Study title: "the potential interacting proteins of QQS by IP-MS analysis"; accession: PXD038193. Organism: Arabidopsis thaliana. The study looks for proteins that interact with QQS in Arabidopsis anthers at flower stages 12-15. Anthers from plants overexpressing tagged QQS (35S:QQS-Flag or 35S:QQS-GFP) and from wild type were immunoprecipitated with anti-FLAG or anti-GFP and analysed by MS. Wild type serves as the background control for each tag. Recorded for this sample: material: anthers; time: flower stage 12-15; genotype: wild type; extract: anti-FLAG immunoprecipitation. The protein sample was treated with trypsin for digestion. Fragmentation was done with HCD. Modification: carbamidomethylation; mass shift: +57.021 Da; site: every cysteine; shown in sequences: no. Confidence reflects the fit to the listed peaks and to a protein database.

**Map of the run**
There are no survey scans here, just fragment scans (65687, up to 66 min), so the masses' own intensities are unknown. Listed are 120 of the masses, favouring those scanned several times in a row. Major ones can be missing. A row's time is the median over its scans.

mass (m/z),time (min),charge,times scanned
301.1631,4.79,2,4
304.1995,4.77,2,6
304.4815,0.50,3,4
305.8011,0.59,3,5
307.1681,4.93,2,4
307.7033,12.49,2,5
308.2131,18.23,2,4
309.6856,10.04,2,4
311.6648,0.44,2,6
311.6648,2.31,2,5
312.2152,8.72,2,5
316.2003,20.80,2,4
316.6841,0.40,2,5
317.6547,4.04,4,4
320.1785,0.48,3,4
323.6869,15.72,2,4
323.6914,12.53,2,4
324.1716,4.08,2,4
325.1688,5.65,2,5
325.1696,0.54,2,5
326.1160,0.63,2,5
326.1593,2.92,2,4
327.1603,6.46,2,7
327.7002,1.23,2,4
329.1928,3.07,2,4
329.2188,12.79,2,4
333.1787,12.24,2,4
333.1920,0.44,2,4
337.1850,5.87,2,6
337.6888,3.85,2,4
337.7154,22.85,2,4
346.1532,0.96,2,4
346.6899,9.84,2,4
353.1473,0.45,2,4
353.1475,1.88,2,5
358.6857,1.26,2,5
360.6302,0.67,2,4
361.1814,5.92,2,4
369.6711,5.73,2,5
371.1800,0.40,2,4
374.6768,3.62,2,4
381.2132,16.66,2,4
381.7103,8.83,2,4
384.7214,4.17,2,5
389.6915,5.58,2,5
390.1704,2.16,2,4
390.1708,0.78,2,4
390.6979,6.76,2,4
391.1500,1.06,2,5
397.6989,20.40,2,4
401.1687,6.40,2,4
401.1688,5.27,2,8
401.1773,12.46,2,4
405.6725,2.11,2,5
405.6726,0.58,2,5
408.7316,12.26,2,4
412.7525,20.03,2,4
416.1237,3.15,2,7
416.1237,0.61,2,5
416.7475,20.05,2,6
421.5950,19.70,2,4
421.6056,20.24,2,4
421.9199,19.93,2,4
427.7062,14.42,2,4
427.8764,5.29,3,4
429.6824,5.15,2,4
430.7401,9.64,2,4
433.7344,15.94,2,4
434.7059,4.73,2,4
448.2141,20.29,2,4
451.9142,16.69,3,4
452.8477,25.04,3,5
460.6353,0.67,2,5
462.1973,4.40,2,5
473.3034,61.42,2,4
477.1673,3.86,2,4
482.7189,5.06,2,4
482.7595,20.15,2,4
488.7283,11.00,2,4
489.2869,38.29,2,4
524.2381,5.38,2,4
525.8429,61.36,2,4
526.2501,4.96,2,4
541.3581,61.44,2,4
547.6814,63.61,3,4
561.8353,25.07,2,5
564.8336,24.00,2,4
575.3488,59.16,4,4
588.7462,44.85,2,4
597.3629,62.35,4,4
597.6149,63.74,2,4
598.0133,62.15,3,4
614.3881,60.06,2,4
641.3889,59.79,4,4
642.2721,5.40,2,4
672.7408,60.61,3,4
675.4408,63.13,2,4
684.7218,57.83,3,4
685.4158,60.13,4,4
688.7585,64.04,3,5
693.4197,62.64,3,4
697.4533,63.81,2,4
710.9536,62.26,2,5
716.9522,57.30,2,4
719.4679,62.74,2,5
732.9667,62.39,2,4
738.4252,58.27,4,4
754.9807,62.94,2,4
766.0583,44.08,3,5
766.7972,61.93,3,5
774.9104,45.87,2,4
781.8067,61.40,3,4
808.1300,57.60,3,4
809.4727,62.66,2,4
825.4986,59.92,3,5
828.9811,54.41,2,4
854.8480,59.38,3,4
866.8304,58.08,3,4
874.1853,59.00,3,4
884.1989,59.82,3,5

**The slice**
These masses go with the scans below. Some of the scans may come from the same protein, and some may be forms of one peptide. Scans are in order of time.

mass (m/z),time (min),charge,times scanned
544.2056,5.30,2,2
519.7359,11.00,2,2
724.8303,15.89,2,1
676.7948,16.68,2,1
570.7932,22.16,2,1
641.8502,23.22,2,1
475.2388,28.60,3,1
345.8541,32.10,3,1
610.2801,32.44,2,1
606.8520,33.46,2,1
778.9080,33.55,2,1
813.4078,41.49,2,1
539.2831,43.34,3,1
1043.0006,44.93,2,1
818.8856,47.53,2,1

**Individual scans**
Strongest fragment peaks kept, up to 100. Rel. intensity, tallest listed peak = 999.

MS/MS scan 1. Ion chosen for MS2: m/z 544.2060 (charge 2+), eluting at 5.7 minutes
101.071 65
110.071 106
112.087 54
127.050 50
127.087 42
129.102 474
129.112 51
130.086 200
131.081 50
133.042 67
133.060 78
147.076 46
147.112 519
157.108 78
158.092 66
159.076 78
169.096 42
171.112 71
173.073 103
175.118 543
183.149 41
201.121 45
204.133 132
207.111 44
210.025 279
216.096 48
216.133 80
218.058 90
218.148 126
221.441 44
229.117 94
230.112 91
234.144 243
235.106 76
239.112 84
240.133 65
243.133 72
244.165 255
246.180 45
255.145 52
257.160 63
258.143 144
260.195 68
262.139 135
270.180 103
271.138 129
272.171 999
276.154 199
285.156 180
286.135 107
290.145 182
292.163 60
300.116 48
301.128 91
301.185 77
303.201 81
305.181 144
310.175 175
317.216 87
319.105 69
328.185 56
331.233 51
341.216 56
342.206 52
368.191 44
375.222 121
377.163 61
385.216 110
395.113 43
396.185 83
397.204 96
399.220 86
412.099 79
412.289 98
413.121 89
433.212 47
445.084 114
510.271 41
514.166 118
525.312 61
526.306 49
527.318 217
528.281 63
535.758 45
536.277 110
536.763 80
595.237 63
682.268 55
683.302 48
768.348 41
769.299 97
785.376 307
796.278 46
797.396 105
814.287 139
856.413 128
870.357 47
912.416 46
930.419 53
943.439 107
Fragment assignments: 147.112 (y1), 262.139 (y2), 377.163 (y3), 595.237 (y5), 682.268 (y6), 769.299 (y7), 218.058 (b2), 319.105 (b3), 129.102 (y1-18), 130.086 (y1-17), 133.042 (a1)
Rank 1: CGTSSSMDDK
Certainty: highly likely
Alternatives: -
Source protein: hypothetical protein (AT9943_LOCUS14375, A0A7G2EX61)

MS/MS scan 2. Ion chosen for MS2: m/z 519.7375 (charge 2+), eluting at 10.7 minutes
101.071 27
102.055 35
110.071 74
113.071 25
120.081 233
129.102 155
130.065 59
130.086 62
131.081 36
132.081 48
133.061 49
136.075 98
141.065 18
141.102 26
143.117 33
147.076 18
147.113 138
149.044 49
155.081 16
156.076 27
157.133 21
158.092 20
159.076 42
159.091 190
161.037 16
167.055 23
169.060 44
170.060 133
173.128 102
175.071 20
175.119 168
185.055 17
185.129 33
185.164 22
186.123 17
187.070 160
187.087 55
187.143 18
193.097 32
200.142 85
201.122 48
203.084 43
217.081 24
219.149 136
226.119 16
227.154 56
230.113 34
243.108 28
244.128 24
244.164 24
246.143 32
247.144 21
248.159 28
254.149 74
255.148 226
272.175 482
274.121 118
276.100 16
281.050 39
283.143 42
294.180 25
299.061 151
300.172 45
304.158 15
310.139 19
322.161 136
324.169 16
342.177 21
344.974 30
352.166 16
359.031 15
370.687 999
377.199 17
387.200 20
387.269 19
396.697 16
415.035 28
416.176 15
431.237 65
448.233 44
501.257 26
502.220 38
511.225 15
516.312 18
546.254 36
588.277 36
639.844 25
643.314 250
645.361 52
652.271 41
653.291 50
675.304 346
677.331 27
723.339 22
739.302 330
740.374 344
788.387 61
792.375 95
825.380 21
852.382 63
Fragment assignments: 175.119 (y1), 652.271 (y5), 739.302 (y6), 852.382 (y7), 300.172 (b2), 387.200 (b3), 158.092 (y1-17), 274.121 (y4-18^2+), 588.277 (y5-64), 675.304 (y6-64), 788.387 (y7-64), 272.175 (a2), 511.225 (precursor-17^2+), 101.071 (Q immonium), 159.091 (W immonium)
Rank 1: WISSQM[Oxidation]DR
Certainty: almost certain
Alternatives: -
Source protein: Sucrose synthase 1 (SUS1, P49040)

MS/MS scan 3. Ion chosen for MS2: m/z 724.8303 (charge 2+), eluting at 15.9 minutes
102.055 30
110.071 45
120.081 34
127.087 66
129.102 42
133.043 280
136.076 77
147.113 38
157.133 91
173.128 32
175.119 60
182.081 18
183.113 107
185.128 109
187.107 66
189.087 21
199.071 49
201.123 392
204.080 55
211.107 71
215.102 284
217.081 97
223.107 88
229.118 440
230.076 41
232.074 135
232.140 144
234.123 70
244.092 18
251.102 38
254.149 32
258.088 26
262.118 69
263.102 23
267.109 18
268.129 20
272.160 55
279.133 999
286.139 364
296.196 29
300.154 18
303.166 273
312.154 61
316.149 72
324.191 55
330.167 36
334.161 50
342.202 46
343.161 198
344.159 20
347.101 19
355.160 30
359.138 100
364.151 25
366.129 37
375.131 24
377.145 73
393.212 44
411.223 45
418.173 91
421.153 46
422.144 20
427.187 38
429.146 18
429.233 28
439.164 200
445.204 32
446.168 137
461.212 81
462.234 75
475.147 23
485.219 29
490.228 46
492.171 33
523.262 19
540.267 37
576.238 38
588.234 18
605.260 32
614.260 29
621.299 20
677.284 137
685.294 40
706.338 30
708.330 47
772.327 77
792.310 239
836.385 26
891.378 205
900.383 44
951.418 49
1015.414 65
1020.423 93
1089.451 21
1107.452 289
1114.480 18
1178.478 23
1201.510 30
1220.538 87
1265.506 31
Fragment assignments: 175.119 (y1), 232.140 (y2), 461.212 (y4), 576.238 (y5), 677.284 (y6), 792.310 (y7), 891.378 (y8), 1020.423 (y9), 1107.452 (y10), 1220.538 (y11), 229.118 (b2), 342.202 (b3), 429.233 (b4), 1089.451 (y10-18), 211.107 (b2-18), 324.191 (b3-18), 411.223 (b4-18), 540.267 (b5-18), 102.055 (a1), 201.123 (a2), 312.154 (int. ISE-18), 316.149 (int. SEV), 330.167 (int. ISE)
Rank 1: EVISEVDTDNDGR
Certainty: almost certain
Alternatives: -
Source protein: Calcium-dependent protein kinase 21 (CPK21, Q9ZSA2)

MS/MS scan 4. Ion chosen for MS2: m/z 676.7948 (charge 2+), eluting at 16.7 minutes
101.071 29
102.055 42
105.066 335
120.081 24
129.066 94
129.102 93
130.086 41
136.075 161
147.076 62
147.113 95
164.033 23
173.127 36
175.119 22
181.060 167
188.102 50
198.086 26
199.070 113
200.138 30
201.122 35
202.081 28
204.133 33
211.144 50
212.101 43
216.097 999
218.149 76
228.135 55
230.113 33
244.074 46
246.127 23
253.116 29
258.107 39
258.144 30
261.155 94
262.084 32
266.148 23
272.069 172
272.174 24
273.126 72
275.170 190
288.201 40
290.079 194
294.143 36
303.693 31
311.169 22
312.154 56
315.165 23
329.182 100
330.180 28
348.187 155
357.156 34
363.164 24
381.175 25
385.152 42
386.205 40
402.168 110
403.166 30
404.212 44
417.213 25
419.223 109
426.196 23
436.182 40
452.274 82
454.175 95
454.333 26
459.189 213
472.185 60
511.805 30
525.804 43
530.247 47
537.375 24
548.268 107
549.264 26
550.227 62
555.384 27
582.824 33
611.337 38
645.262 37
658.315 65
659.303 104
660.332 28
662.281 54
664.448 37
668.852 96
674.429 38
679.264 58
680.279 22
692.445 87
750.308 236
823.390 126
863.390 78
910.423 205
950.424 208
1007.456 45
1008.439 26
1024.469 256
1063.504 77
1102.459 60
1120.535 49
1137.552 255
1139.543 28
Fragment assignments: 147.113 (y1), 436.182 (y3), 550.227 (y4), 679.264 (y5), 750.308 (y6), 863.390 (y7), 950.424 (y8), 1063.504 (y9), 290.079 (b2), 403.166 (b3), 129.102 (y1-18), 130.086 (y1-17), 258.144 (y2-18), 272.069 (b2-18), 385.152 (b3-18), 472.185 (b4-18), 102.055 (a1), 262.084 (a2)
Rank 1: ECISIAENCEK
Certainty: almost certain
Alternatives: -
Source protein: hypothetical protein (AT9943_LOCUS14375, A0A7G2EX61)
Likely also present: SQLNSFQEASGGK, 2+, precursor 676.83. Ions: 204.133 (y2), 216.097 (b2), 261.155 (y3), 329.182 (b3), 348.187 (y4), 419.223 (y5), 548.268 (y6), 823.390 (y8), 910.423 (y9), 1024.469 (y10), 1137.552 (y11)

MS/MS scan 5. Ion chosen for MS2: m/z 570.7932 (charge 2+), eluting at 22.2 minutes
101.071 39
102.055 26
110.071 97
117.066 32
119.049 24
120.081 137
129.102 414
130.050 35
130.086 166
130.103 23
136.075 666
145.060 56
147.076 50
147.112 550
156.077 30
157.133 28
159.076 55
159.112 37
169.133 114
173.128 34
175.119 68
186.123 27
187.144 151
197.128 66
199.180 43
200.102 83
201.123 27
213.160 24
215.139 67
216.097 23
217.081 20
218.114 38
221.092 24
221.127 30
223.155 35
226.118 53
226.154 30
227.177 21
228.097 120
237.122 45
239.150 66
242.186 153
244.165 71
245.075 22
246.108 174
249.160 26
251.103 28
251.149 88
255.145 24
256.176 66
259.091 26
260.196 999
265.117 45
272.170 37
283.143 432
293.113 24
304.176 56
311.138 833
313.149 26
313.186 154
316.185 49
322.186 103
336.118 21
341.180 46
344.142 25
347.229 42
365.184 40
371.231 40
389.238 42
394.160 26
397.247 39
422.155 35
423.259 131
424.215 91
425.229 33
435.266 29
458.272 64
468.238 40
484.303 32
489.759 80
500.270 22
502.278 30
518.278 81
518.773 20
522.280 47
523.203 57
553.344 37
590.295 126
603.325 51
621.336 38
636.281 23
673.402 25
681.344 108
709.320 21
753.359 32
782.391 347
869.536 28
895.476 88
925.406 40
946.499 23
Fragment assignments: 147.112 (y1), 260.196 (y2), 389.238 (y3), 518.278 (y4), 681.344 (y5), 782.391 (y6), 895.476 (y7), 145.060 (b2), 246.108 (b3), 129.102 (y1-18), 130.086 (y1-17), 242.186 (y2-18), 371.231 (y3-18), 500.270 (y4-18), 489.759 (y8-18^2+), 228.097 (b3-18), 117.066 (a2), 218.114 (a3), 316.185 (int. TIT), 394.160 (int. TYE), 422.155 (int. YEE), 523.203 (int. TYEE), 102.055 (E immonium), 136.075 (Y immonium), 130.103 (y1-18 13C)
Rank 1: SGTITYEELK
Certainty: almost certain
Alternatives: -
Source protein: Calcium-dependent protein kinase 21 (CPK21, Q9ZSA2) (or a close relative)

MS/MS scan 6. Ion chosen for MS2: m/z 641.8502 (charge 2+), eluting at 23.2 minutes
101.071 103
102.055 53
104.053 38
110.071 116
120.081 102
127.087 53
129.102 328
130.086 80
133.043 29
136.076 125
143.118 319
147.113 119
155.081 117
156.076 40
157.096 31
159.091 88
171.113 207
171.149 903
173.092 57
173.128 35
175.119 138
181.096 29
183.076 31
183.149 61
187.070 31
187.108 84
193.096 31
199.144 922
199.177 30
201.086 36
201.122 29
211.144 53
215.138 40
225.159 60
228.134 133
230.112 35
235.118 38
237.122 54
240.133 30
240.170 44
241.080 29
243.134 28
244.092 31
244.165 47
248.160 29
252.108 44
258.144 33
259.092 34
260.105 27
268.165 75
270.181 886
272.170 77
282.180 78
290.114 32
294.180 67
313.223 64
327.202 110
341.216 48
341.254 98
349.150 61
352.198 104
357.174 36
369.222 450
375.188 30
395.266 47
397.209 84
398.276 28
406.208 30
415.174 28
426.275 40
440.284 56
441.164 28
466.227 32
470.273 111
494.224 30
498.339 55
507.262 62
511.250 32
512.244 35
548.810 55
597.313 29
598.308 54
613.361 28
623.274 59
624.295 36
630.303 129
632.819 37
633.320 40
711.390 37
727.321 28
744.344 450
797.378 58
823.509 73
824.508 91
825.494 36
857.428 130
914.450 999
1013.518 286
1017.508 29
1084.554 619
Fragment assignments: 175.119 (y1), 272.170 (y2), 369.222 (y3), 470.273 (y4), 630.303 (y5), 744.344 (y6), 857.428 (y7), 914.450 (y8), 1013.518 (y9), 507.262 (y9^2+), 1084.554 (y10), 199.144 (b2), 270.181 (b3), 426.275 (b5), 352.198 (y3-17), 727.321 (y6-17), 171.149 (a2), 398.276 (a5), 129.102 (int. VG-28), 143.118 (int. VA-28), 157.096 (int. VG), 171.113 (int. VA), 228.134 (int. IN), 327.202 (int. VAVG), 341.216 (int. AVGI), 133.043 (C(cam) immonium)
Rank 1: VVAVGINCTPPR
Certainty: almost certain
Alternatives: -
Source protein: hypothetical protein (AT9943_LOCUS14375, A0A7G2EX61)

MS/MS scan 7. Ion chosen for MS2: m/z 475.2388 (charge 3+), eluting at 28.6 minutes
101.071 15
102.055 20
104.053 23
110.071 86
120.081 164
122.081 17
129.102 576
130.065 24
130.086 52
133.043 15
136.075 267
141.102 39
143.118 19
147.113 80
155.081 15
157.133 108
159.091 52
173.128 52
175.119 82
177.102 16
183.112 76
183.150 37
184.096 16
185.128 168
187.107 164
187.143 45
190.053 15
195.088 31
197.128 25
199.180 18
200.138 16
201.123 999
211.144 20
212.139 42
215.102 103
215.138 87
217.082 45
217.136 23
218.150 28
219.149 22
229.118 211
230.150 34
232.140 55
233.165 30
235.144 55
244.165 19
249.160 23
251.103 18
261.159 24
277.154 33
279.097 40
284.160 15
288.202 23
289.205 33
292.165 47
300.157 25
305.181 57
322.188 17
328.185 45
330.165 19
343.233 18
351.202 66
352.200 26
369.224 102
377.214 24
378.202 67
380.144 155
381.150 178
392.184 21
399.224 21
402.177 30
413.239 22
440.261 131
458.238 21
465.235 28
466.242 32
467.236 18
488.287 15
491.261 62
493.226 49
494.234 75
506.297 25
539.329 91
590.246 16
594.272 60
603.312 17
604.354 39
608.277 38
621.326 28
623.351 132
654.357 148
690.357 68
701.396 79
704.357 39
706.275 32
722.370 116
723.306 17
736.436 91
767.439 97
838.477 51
Fragment assignments: 147.113 (y1), 218.150 (y2), 305.181 (y3), 491.261 (y4), 701.396 (y6), 351.202 (y6^2+), 195.088 (b2), 381.150 (b4), 494.234 (b5), 608.277 (b6), 723.306 (b7), 129.102 (y1-18), 130.086 (y1-17), 200.138 (y2-18), 201.123 (y2-17), 706.275 (b7-17), 466.242 (a5), 300.157 (int. ADL), 458.238 (int. LWSA), 110.071 (H immonium), 159.091 (W immonium)
Rank 1: HGADLNDPLWSAK
Certainty: highly likely
Alternatives: HGADINDPLWSAK - less likely
Leucine and isoleucine cannot be told apart here.
Source protein: hypothetical protein (AT9943_LOCUS14375, A0A7G2EX61) (or a close relative)

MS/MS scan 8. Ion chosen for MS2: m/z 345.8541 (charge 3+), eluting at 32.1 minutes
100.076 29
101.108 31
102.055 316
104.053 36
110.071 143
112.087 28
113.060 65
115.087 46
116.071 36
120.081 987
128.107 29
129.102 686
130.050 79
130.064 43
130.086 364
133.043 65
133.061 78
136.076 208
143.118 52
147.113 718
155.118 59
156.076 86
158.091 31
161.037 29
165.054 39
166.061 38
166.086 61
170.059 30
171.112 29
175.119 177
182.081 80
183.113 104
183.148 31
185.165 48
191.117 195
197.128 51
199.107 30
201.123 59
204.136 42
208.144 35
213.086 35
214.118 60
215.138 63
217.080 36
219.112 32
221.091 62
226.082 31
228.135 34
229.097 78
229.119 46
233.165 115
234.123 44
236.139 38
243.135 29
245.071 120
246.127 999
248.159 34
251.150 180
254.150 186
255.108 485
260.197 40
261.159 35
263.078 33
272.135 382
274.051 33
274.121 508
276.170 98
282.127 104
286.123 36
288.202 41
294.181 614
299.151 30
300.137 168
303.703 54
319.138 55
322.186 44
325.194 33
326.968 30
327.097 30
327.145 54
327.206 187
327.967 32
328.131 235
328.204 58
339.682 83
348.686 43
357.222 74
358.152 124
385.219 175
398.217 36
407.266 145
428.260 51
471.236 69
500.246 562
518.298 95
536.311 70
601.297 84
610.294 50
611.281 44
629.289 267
Fragment assignments: 147.113 (y1), 294.181 (y2), 407.266 (y3), 204.136 (y3^2+), 536.311 (y4), 272.135 (b2), 385.219 (b3), 500.246 (b4), 629.289 (b5), 129.102 (y1-18), 130.086 (y1-17), 276.170 (y2-18), 518.298 (y4-18), 255.108 (b2-17), 611.281 (b5-18), 357.222 (a3), 601.297 (a5), 101.108 (K immonium), 102.055 (E immonium), 112.087 (R-17 immonium), 120.081 (F immonium)
Rank 1: DRLDELFK
Certainty: almost certain
Alternatives: -
Source protein: Probable nucleoredoxin 1 (At1g60420, O80763)

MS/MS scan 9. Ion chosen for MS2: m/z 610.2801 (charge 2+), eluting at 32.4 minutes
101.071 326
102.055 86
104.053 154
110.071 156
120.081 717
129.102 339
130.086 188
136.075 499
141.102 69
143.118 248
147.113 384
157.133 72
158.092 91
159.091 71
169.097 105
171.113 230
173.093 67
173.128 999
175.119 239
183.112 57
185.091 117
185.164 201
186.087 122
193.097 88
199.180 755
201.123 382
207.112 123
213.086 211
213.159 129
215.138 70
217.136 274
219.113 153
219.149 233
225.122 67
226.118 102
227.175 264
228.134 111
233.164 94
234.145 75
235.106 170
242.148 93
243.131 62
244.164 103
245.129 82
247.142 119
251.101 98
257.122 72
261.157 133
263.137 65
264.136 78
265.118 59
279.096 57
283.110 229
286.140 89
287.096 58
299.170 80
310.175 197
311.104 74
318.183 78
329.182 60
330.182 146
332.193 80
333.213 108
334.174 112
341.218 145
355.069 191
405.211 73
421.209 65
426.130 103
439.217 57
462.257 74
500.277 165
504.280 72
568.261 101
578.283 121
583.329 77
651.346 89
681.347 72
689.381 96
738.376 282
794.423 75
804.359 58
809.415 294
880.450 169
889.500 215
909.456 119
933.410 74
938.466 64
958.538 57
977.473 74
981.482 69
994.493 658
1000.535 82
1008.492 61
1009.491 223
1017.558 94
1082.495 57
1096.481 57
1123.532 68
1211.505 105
Fragment assignments: 147.113 (y1), 310.175 (y2), 439.217 (y3), 568.261 (y4), 681.347 (y5), 794.423 (y6), 909.456 (y7), 311.104 (b2), 426.130 (b3), 129.102 (y1-18), 130.086 (y1-17), 421.209 (y3-18), 283.110 (a2), 578.283 (precursor-64^2+), 102.055 (E immonium), 104.053 (M immonium), 136.075 (Y immonium)
Rank 1: M[Oxidation]YDLIEEYK
Certainty: highly likely
Alternatives: -
Source protein: Sucrose synthase 1 (SUS1, P49040)
Likely also present: IINAASFTVER, 2+, precursor 610.84. Ions: 175.119 (y1), 227.175 (b2), 341.218 (b3), 504.280 (y4), 651.346 (y5), 738.376 (y6), 809.415 (y7), 880.450 (y8), 994.493 (y9)

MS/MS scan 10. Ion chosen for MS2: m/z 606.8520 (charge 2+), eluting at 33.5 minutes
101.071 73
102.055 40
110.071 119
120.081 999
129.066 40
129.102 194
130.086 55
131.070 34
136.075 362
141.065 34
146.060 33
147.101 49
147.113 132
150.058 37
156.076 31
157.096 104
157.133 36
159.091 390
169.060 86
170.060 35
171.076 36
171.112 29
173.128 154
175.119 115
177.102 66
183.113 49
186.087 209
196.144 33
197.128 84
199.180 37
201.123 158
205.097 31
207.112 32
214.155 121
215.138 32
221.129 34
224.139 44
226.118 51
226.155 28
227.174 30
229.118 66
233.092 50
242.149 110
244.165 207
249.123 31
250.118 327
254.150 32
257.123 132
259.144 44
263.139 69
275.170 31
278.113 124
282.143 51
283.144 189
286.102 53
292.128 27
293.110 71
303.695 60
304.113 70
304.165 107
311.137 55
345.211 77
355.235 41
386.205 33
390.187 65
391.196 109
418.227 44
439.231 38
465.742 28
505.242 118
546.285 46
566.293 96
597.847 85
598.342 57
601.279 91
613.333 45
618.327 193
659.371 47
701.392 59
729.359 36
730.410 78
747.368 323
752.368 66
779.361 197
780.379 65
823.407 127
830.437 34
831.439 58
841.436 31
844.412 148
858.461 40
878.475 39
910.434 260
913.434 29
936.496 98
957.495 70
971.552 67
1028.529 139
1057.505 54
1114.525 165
Fragment assignments: 147.113 (y1), 418.227 (y4), 546.285 (y5), 659.371 (y6), 730.410 (y7), 858.461 (y8), 971.552 (y9), 242.149 (b2), 355.235 (b3), 129.102 (y1-18), 130.086 (y1-17), 841.436 (y8-17), 224.139 (b2-18), 101.071 (a1), 214.155 (a2), 597.847 (precursor-18^2+), 598.342 (precursor-17^2+), 102.055 (E immonium)
Rank 1: QLLQAIQAAEK
Certainty: highly likely
Alternatives: -
Source protein: Putative 2-dehydropantoate 2-reductase (KPR, F4KIN4) (or a close relative)

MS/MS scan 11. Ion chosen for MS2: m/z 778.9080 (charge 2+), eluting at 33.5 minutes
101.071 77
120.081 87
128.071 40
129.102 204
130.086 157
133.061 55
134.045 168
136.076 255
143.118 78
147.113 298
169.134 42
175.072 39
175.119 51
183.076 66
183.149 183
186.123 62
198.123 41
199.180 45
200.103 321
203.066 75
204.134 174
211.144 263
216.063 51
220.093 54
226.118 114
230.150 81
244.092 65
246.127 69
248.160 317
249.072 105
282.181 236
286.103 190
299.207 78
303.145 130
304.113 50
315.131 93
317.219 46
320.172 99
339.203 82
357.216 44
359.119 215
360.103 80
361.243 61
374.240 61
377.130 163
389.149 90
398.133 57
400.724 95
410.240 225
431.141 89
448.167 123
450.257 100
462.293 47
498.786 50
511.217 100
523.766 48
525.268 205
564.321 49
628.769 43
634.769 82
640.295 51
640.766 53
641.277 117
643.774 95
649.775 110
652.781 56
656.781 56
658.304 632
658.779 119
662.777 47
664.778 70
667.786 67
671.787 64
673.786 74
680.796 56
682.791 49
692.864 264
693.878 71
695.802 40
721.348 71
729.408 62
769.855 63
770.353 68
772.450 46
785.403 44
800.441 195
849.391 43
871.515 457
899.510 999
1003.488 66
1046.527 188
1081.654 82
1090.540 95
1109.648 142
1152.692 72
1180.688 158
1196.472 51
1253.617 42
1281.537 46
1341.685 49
Fragment assignments: 134.045 (y1), 249.072 (y2), 377.130 (y3), 448.167 (y4), 658.304 (y6), 320.172 (b2), 729.408 (b6), 800.441 (b7), 400.724 (b7^2+), 899.510 (b8), 450.257 (b8^2+), 498.786 (b9^2+), 1109.648 (b10), 1180.688 (b11), 359.119 (y3-18), 360.103 (y3-17), 431.141 (y4-17), 640.295 (y6-18), 641.277 (y6-17), 303.145 (b2-17), 772.450 (a7), 871.515 (a8), 1081.654 (a10), 1152.692 (a11), 282.181 (int. PLA), 315.131 (int. AQD), 410.240 (int. PLAQ), 525.268 (int. PLAQD), 101.071 (Q immonium), 136.076 (Y immonium)
Rank 1: YRPLAQAVPLAQDD
Certainty: almost certain
Alternatives: -
Source protein: Sucrose synthase 1 (SUS1, P49040)

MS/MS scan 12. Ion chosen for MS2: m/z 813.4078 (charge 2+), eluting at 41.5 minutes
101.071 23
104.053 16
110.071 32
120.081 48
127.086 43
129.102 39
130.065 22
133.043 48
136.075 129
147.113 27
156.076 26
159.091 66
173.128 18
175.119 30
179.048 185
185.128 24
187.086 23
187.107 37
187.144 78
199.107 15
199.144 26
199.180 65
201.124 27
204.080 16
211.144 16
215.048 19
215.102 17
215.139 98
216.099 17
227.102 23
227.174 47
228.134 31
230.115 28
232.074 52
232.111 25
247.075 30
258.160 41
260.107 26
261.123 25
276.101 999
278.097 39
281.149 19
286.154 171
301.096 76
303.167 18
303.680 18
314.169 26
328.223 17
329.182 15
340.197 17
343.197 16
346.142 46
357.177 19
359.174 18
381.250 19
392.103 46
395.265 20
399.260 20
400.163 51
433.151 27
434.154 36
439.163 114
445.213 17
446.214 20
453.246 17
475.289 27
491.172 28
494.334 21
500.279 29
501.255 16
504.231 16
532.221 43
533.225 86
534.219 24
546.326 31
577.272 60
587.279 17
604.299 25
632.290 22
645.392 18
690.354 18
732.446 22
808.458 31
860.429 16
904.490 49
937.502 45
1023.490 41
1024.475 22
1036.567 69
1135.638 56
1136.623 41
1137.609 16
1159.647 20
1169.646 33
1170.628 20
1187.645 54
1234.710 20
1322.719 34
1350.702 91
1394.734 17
Fragment assignments: 147.113 (y1), 475.289 (y5), 546.326 (y6), 645.392 (y7), 808.458 (y8), 937.502 (y9), 1036.567 (y10), 1135.638 (y11), 1234.710 (y12), 1394.734 (y13), 232.074 (b2), 392.103 (b3), 491.172 (b4), 129.102 (y1-18), 204.080 (a2), 133.043 (C(cam) immonium), 136.075 (Y immonium)
Rank 1: ACCVVVEYVAGGTLK
Certainty: highly likely
Alternatives: -
Source protein: hypothetical protein (AT9943_LOCUS14375, A0A7G2EX61)

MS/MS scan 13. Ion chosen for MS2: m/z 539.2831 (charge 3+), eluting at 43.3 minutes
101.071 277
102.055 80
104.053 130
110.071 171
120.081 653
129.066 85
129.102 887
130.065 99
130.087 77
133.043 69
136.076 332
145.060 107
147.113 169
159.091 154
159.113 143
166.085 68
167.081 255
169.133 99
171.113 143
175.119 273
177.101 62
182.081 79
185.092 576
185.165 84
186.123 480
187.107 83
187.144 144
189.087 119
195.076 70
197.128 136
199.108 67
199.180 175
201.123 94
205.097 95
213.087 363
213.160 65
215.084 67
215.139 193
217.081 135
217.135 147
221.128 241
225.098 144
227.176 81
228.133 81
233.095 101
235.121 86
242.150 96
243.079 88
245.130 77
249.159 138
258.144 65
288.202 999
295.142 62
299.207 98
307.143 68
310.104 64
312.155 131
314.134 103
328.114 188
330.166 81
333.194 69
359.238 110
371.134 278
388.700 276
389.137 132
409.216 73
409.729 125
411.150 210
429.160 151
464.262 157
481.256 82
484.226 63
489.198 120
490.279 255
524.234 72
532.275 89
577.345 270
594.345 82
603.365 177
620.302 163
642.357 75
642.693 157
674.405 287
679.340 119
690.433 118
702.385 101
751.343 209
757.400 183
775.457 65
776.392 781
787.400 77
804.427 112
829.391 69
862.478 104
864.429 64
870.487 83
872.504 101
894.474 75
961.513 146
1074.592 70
Fragment assignments: 175.119 (y1), 288.202 (y2), 532.275 (y4), 679.340 (y5), 776.392 (y6), 388.700 (y6^2+), 961.513 (y8), 481.256 (y8^2+), 1074.592 (y9), 594.345 (y10^2+), 702.385 (y12^2+), 213.087 (b2), 328.114 (b3), 429.160 (b4), 195.076 (b2-18), 310.104 (b3-18), 411.150 (b4-18), 524.234 (b5-18), 185.092 (a2), 299.207 (int. LGK), 312.155 (int. DTI-18), 314.134 (int. PDT), 330.166 (int. DTI), 489.198 (int. PFED), 102.055 (E immonium), 120.081 (F immonium)
Rank 1: DPDTILGKPFEDIR
Certainty: almost certain
Alternatives: -
Source protein: Calcium-dependent protein kinase 21 (CPK21, Q9ZSA2)

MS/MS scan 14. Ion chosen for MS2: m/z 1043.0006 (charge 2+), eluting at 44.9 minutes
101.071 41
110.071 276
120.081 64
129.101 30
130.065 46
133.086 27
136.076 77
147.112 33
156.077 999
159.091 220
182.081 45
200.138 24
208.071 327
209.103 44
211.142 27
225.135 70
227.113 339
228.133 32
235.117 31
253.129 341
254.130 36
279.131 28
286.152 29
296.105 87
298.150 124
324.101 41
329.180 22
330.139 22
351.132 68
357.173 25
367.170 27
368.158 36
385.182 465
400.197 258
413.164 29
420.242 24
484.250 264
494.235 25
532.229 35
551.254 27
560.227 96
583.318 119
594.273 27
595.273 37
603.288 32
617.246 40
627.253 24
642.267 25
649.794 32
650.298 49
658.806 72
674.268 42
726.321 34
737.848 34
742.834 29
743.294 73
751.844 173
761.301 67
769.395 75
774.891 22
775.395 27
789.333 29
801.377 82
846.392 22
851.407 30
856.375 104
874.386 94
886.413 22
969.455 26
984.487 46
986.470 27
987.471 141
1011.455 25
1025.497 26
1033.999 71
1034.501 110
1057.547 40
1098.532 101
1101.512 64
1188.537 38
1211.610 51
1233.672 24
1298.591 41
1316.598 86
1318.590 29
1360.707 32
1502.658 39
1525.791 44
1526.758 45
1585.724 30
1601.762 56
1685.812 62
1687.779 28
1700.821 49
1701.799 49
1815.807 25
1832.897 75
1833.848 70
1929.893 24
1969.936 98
Fragment assignments: no assignments
Rank 1: no reliable match

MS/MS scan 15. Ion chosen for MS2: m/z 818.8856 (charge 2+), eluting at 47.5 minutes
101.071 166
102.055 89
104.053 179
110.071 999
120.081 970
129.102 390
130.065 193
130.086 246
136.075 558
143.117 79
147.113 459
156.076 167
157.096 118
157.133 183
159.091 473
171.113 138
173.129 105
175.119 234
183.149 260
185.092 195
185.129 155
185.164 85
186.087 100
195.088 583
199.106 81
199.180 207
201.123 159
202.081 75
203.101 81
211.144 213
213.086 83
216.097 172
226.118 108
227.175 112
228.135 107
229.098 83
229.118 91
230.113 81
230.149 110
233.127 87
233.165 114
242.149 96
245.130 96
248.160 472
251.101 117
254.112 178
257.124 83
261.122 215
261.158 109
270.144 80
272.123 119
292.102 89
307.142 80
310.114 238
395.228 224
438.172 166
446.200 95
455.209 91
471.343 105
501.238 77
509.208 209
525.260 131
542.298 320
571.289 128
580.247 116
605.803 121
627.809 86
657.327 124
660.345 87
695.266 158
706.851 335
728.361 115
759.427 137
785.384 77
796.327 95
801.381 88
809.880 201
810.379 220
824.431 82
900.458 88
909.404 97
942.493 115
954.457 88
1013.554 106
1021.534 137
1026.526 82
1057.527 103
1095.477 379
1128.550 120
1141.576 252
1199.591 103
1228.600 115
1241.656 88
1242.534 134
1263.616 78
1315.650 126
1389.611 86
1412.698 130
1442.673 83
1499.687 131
Fragment assignments: 147.113 (y1), 248.160 (y2), 395.228 (y3), 542.298 (y4), 657.327 (y5), 728.361 (y6), 942.493 (y8), 1057.527 (y9), 1128.550 (y10), 1199.591 (y11), 1442.673 (y13), 1499.687 (y14), 195.088 (b2), 310.114 (b3), 438.172 (b4), 509.208 (b5), 580.247 (b6), 695.266 (b7), 796.327 (b8), 909.404 (b9), 455.209 (b9^2+), 1095.477 (b11), 1242.534 (b12), 1389.611 (b13), 129.102 (y1-18), 130.086 (y1-17), 230.149 (y2-18), 824.431 (y7-17), 292.102 (b3-18), 446.200 (b9-18^2+), 809.880 (precursor-18^2+), 810.379 (precursor-17^2+), 157.133 (int. LA-28), 185.129 (int. LA), 101.071 (Q immonium), 110.071 (H immonium), 120.081 (F immonium)
Rank 1: HGDQAADTLADFFTK
Certainty: almost certain
Alternatives: -
Source protein: Sucrose synthase 1 (SUS1, P49040)

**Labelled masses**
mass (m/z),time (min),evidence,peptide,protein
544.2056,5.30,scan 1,CGTSSSMDDK,hypothetical protein (A0A7G2EX61)
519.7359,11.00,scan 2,WISSQM[Oxidation]DR,SUS1
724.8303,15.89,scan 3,EVISEVDTDNDGR,CPK21
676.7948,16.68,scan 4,ECISIAENCEK,hypothetical protein (A0A7G2EX61)
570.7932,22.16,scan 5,SGTITYEELK,CPK21 (or a close relative)
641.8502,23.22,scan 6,VVAVGINCTPPR,hypothetical protein (A0A7G2EX61)
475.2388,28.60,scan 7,HGADLNDPLWSAK,hypothetical protein (A0A7G2EX61) (or a close relative)
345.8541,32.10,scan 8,DRLDELFK,At1g60420
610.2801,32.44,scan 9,M[Oxidation]YDLIEEYK,SUS1
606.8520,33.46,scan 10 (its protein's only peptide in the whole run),QLLQAIQAAEK,KPR (or a close relative) (rests on one peptide)
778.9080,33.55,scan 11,YRPLAQAVPLAQDD,SUS1
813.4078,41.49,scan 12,ACCVVVEYVAGGTLK,hypothetical protein (A0A7G2EX61)
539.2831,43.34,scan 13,DPDTILGKPFEDIR,CPK21
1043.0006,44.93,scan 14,unlabelled,-
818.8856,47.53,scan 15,HGDQAADTLADFFTK,SUS1

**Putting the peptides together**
- Scans 1, 4, 6, 7 and 12: 5 peptides of hypothetical protein (AT9943_LOCUS14375, A0A7G2EX61). These scans cover residues 180-194, 448-460, 528-537 and 642-664 of its 748 residues. 1 of the peptides could also come from a close relative.
- Scans 2, 9, 11 and 15: 4 peptides of Sucrose synthase 1 (SUS1, P49040). These scans cover residues 629-637, 644-651, 716-730 and 795-808 of its 808 residues.
- Scans 3, 5 and 13: 3 peptides of Calcium-dependent protein kinase 21 (CPK21, Q9ZSA2). These scans cover residues 64-77, 397-406 and 494-506 of its 531 residues. 1 of the peptides could also come from a close relative.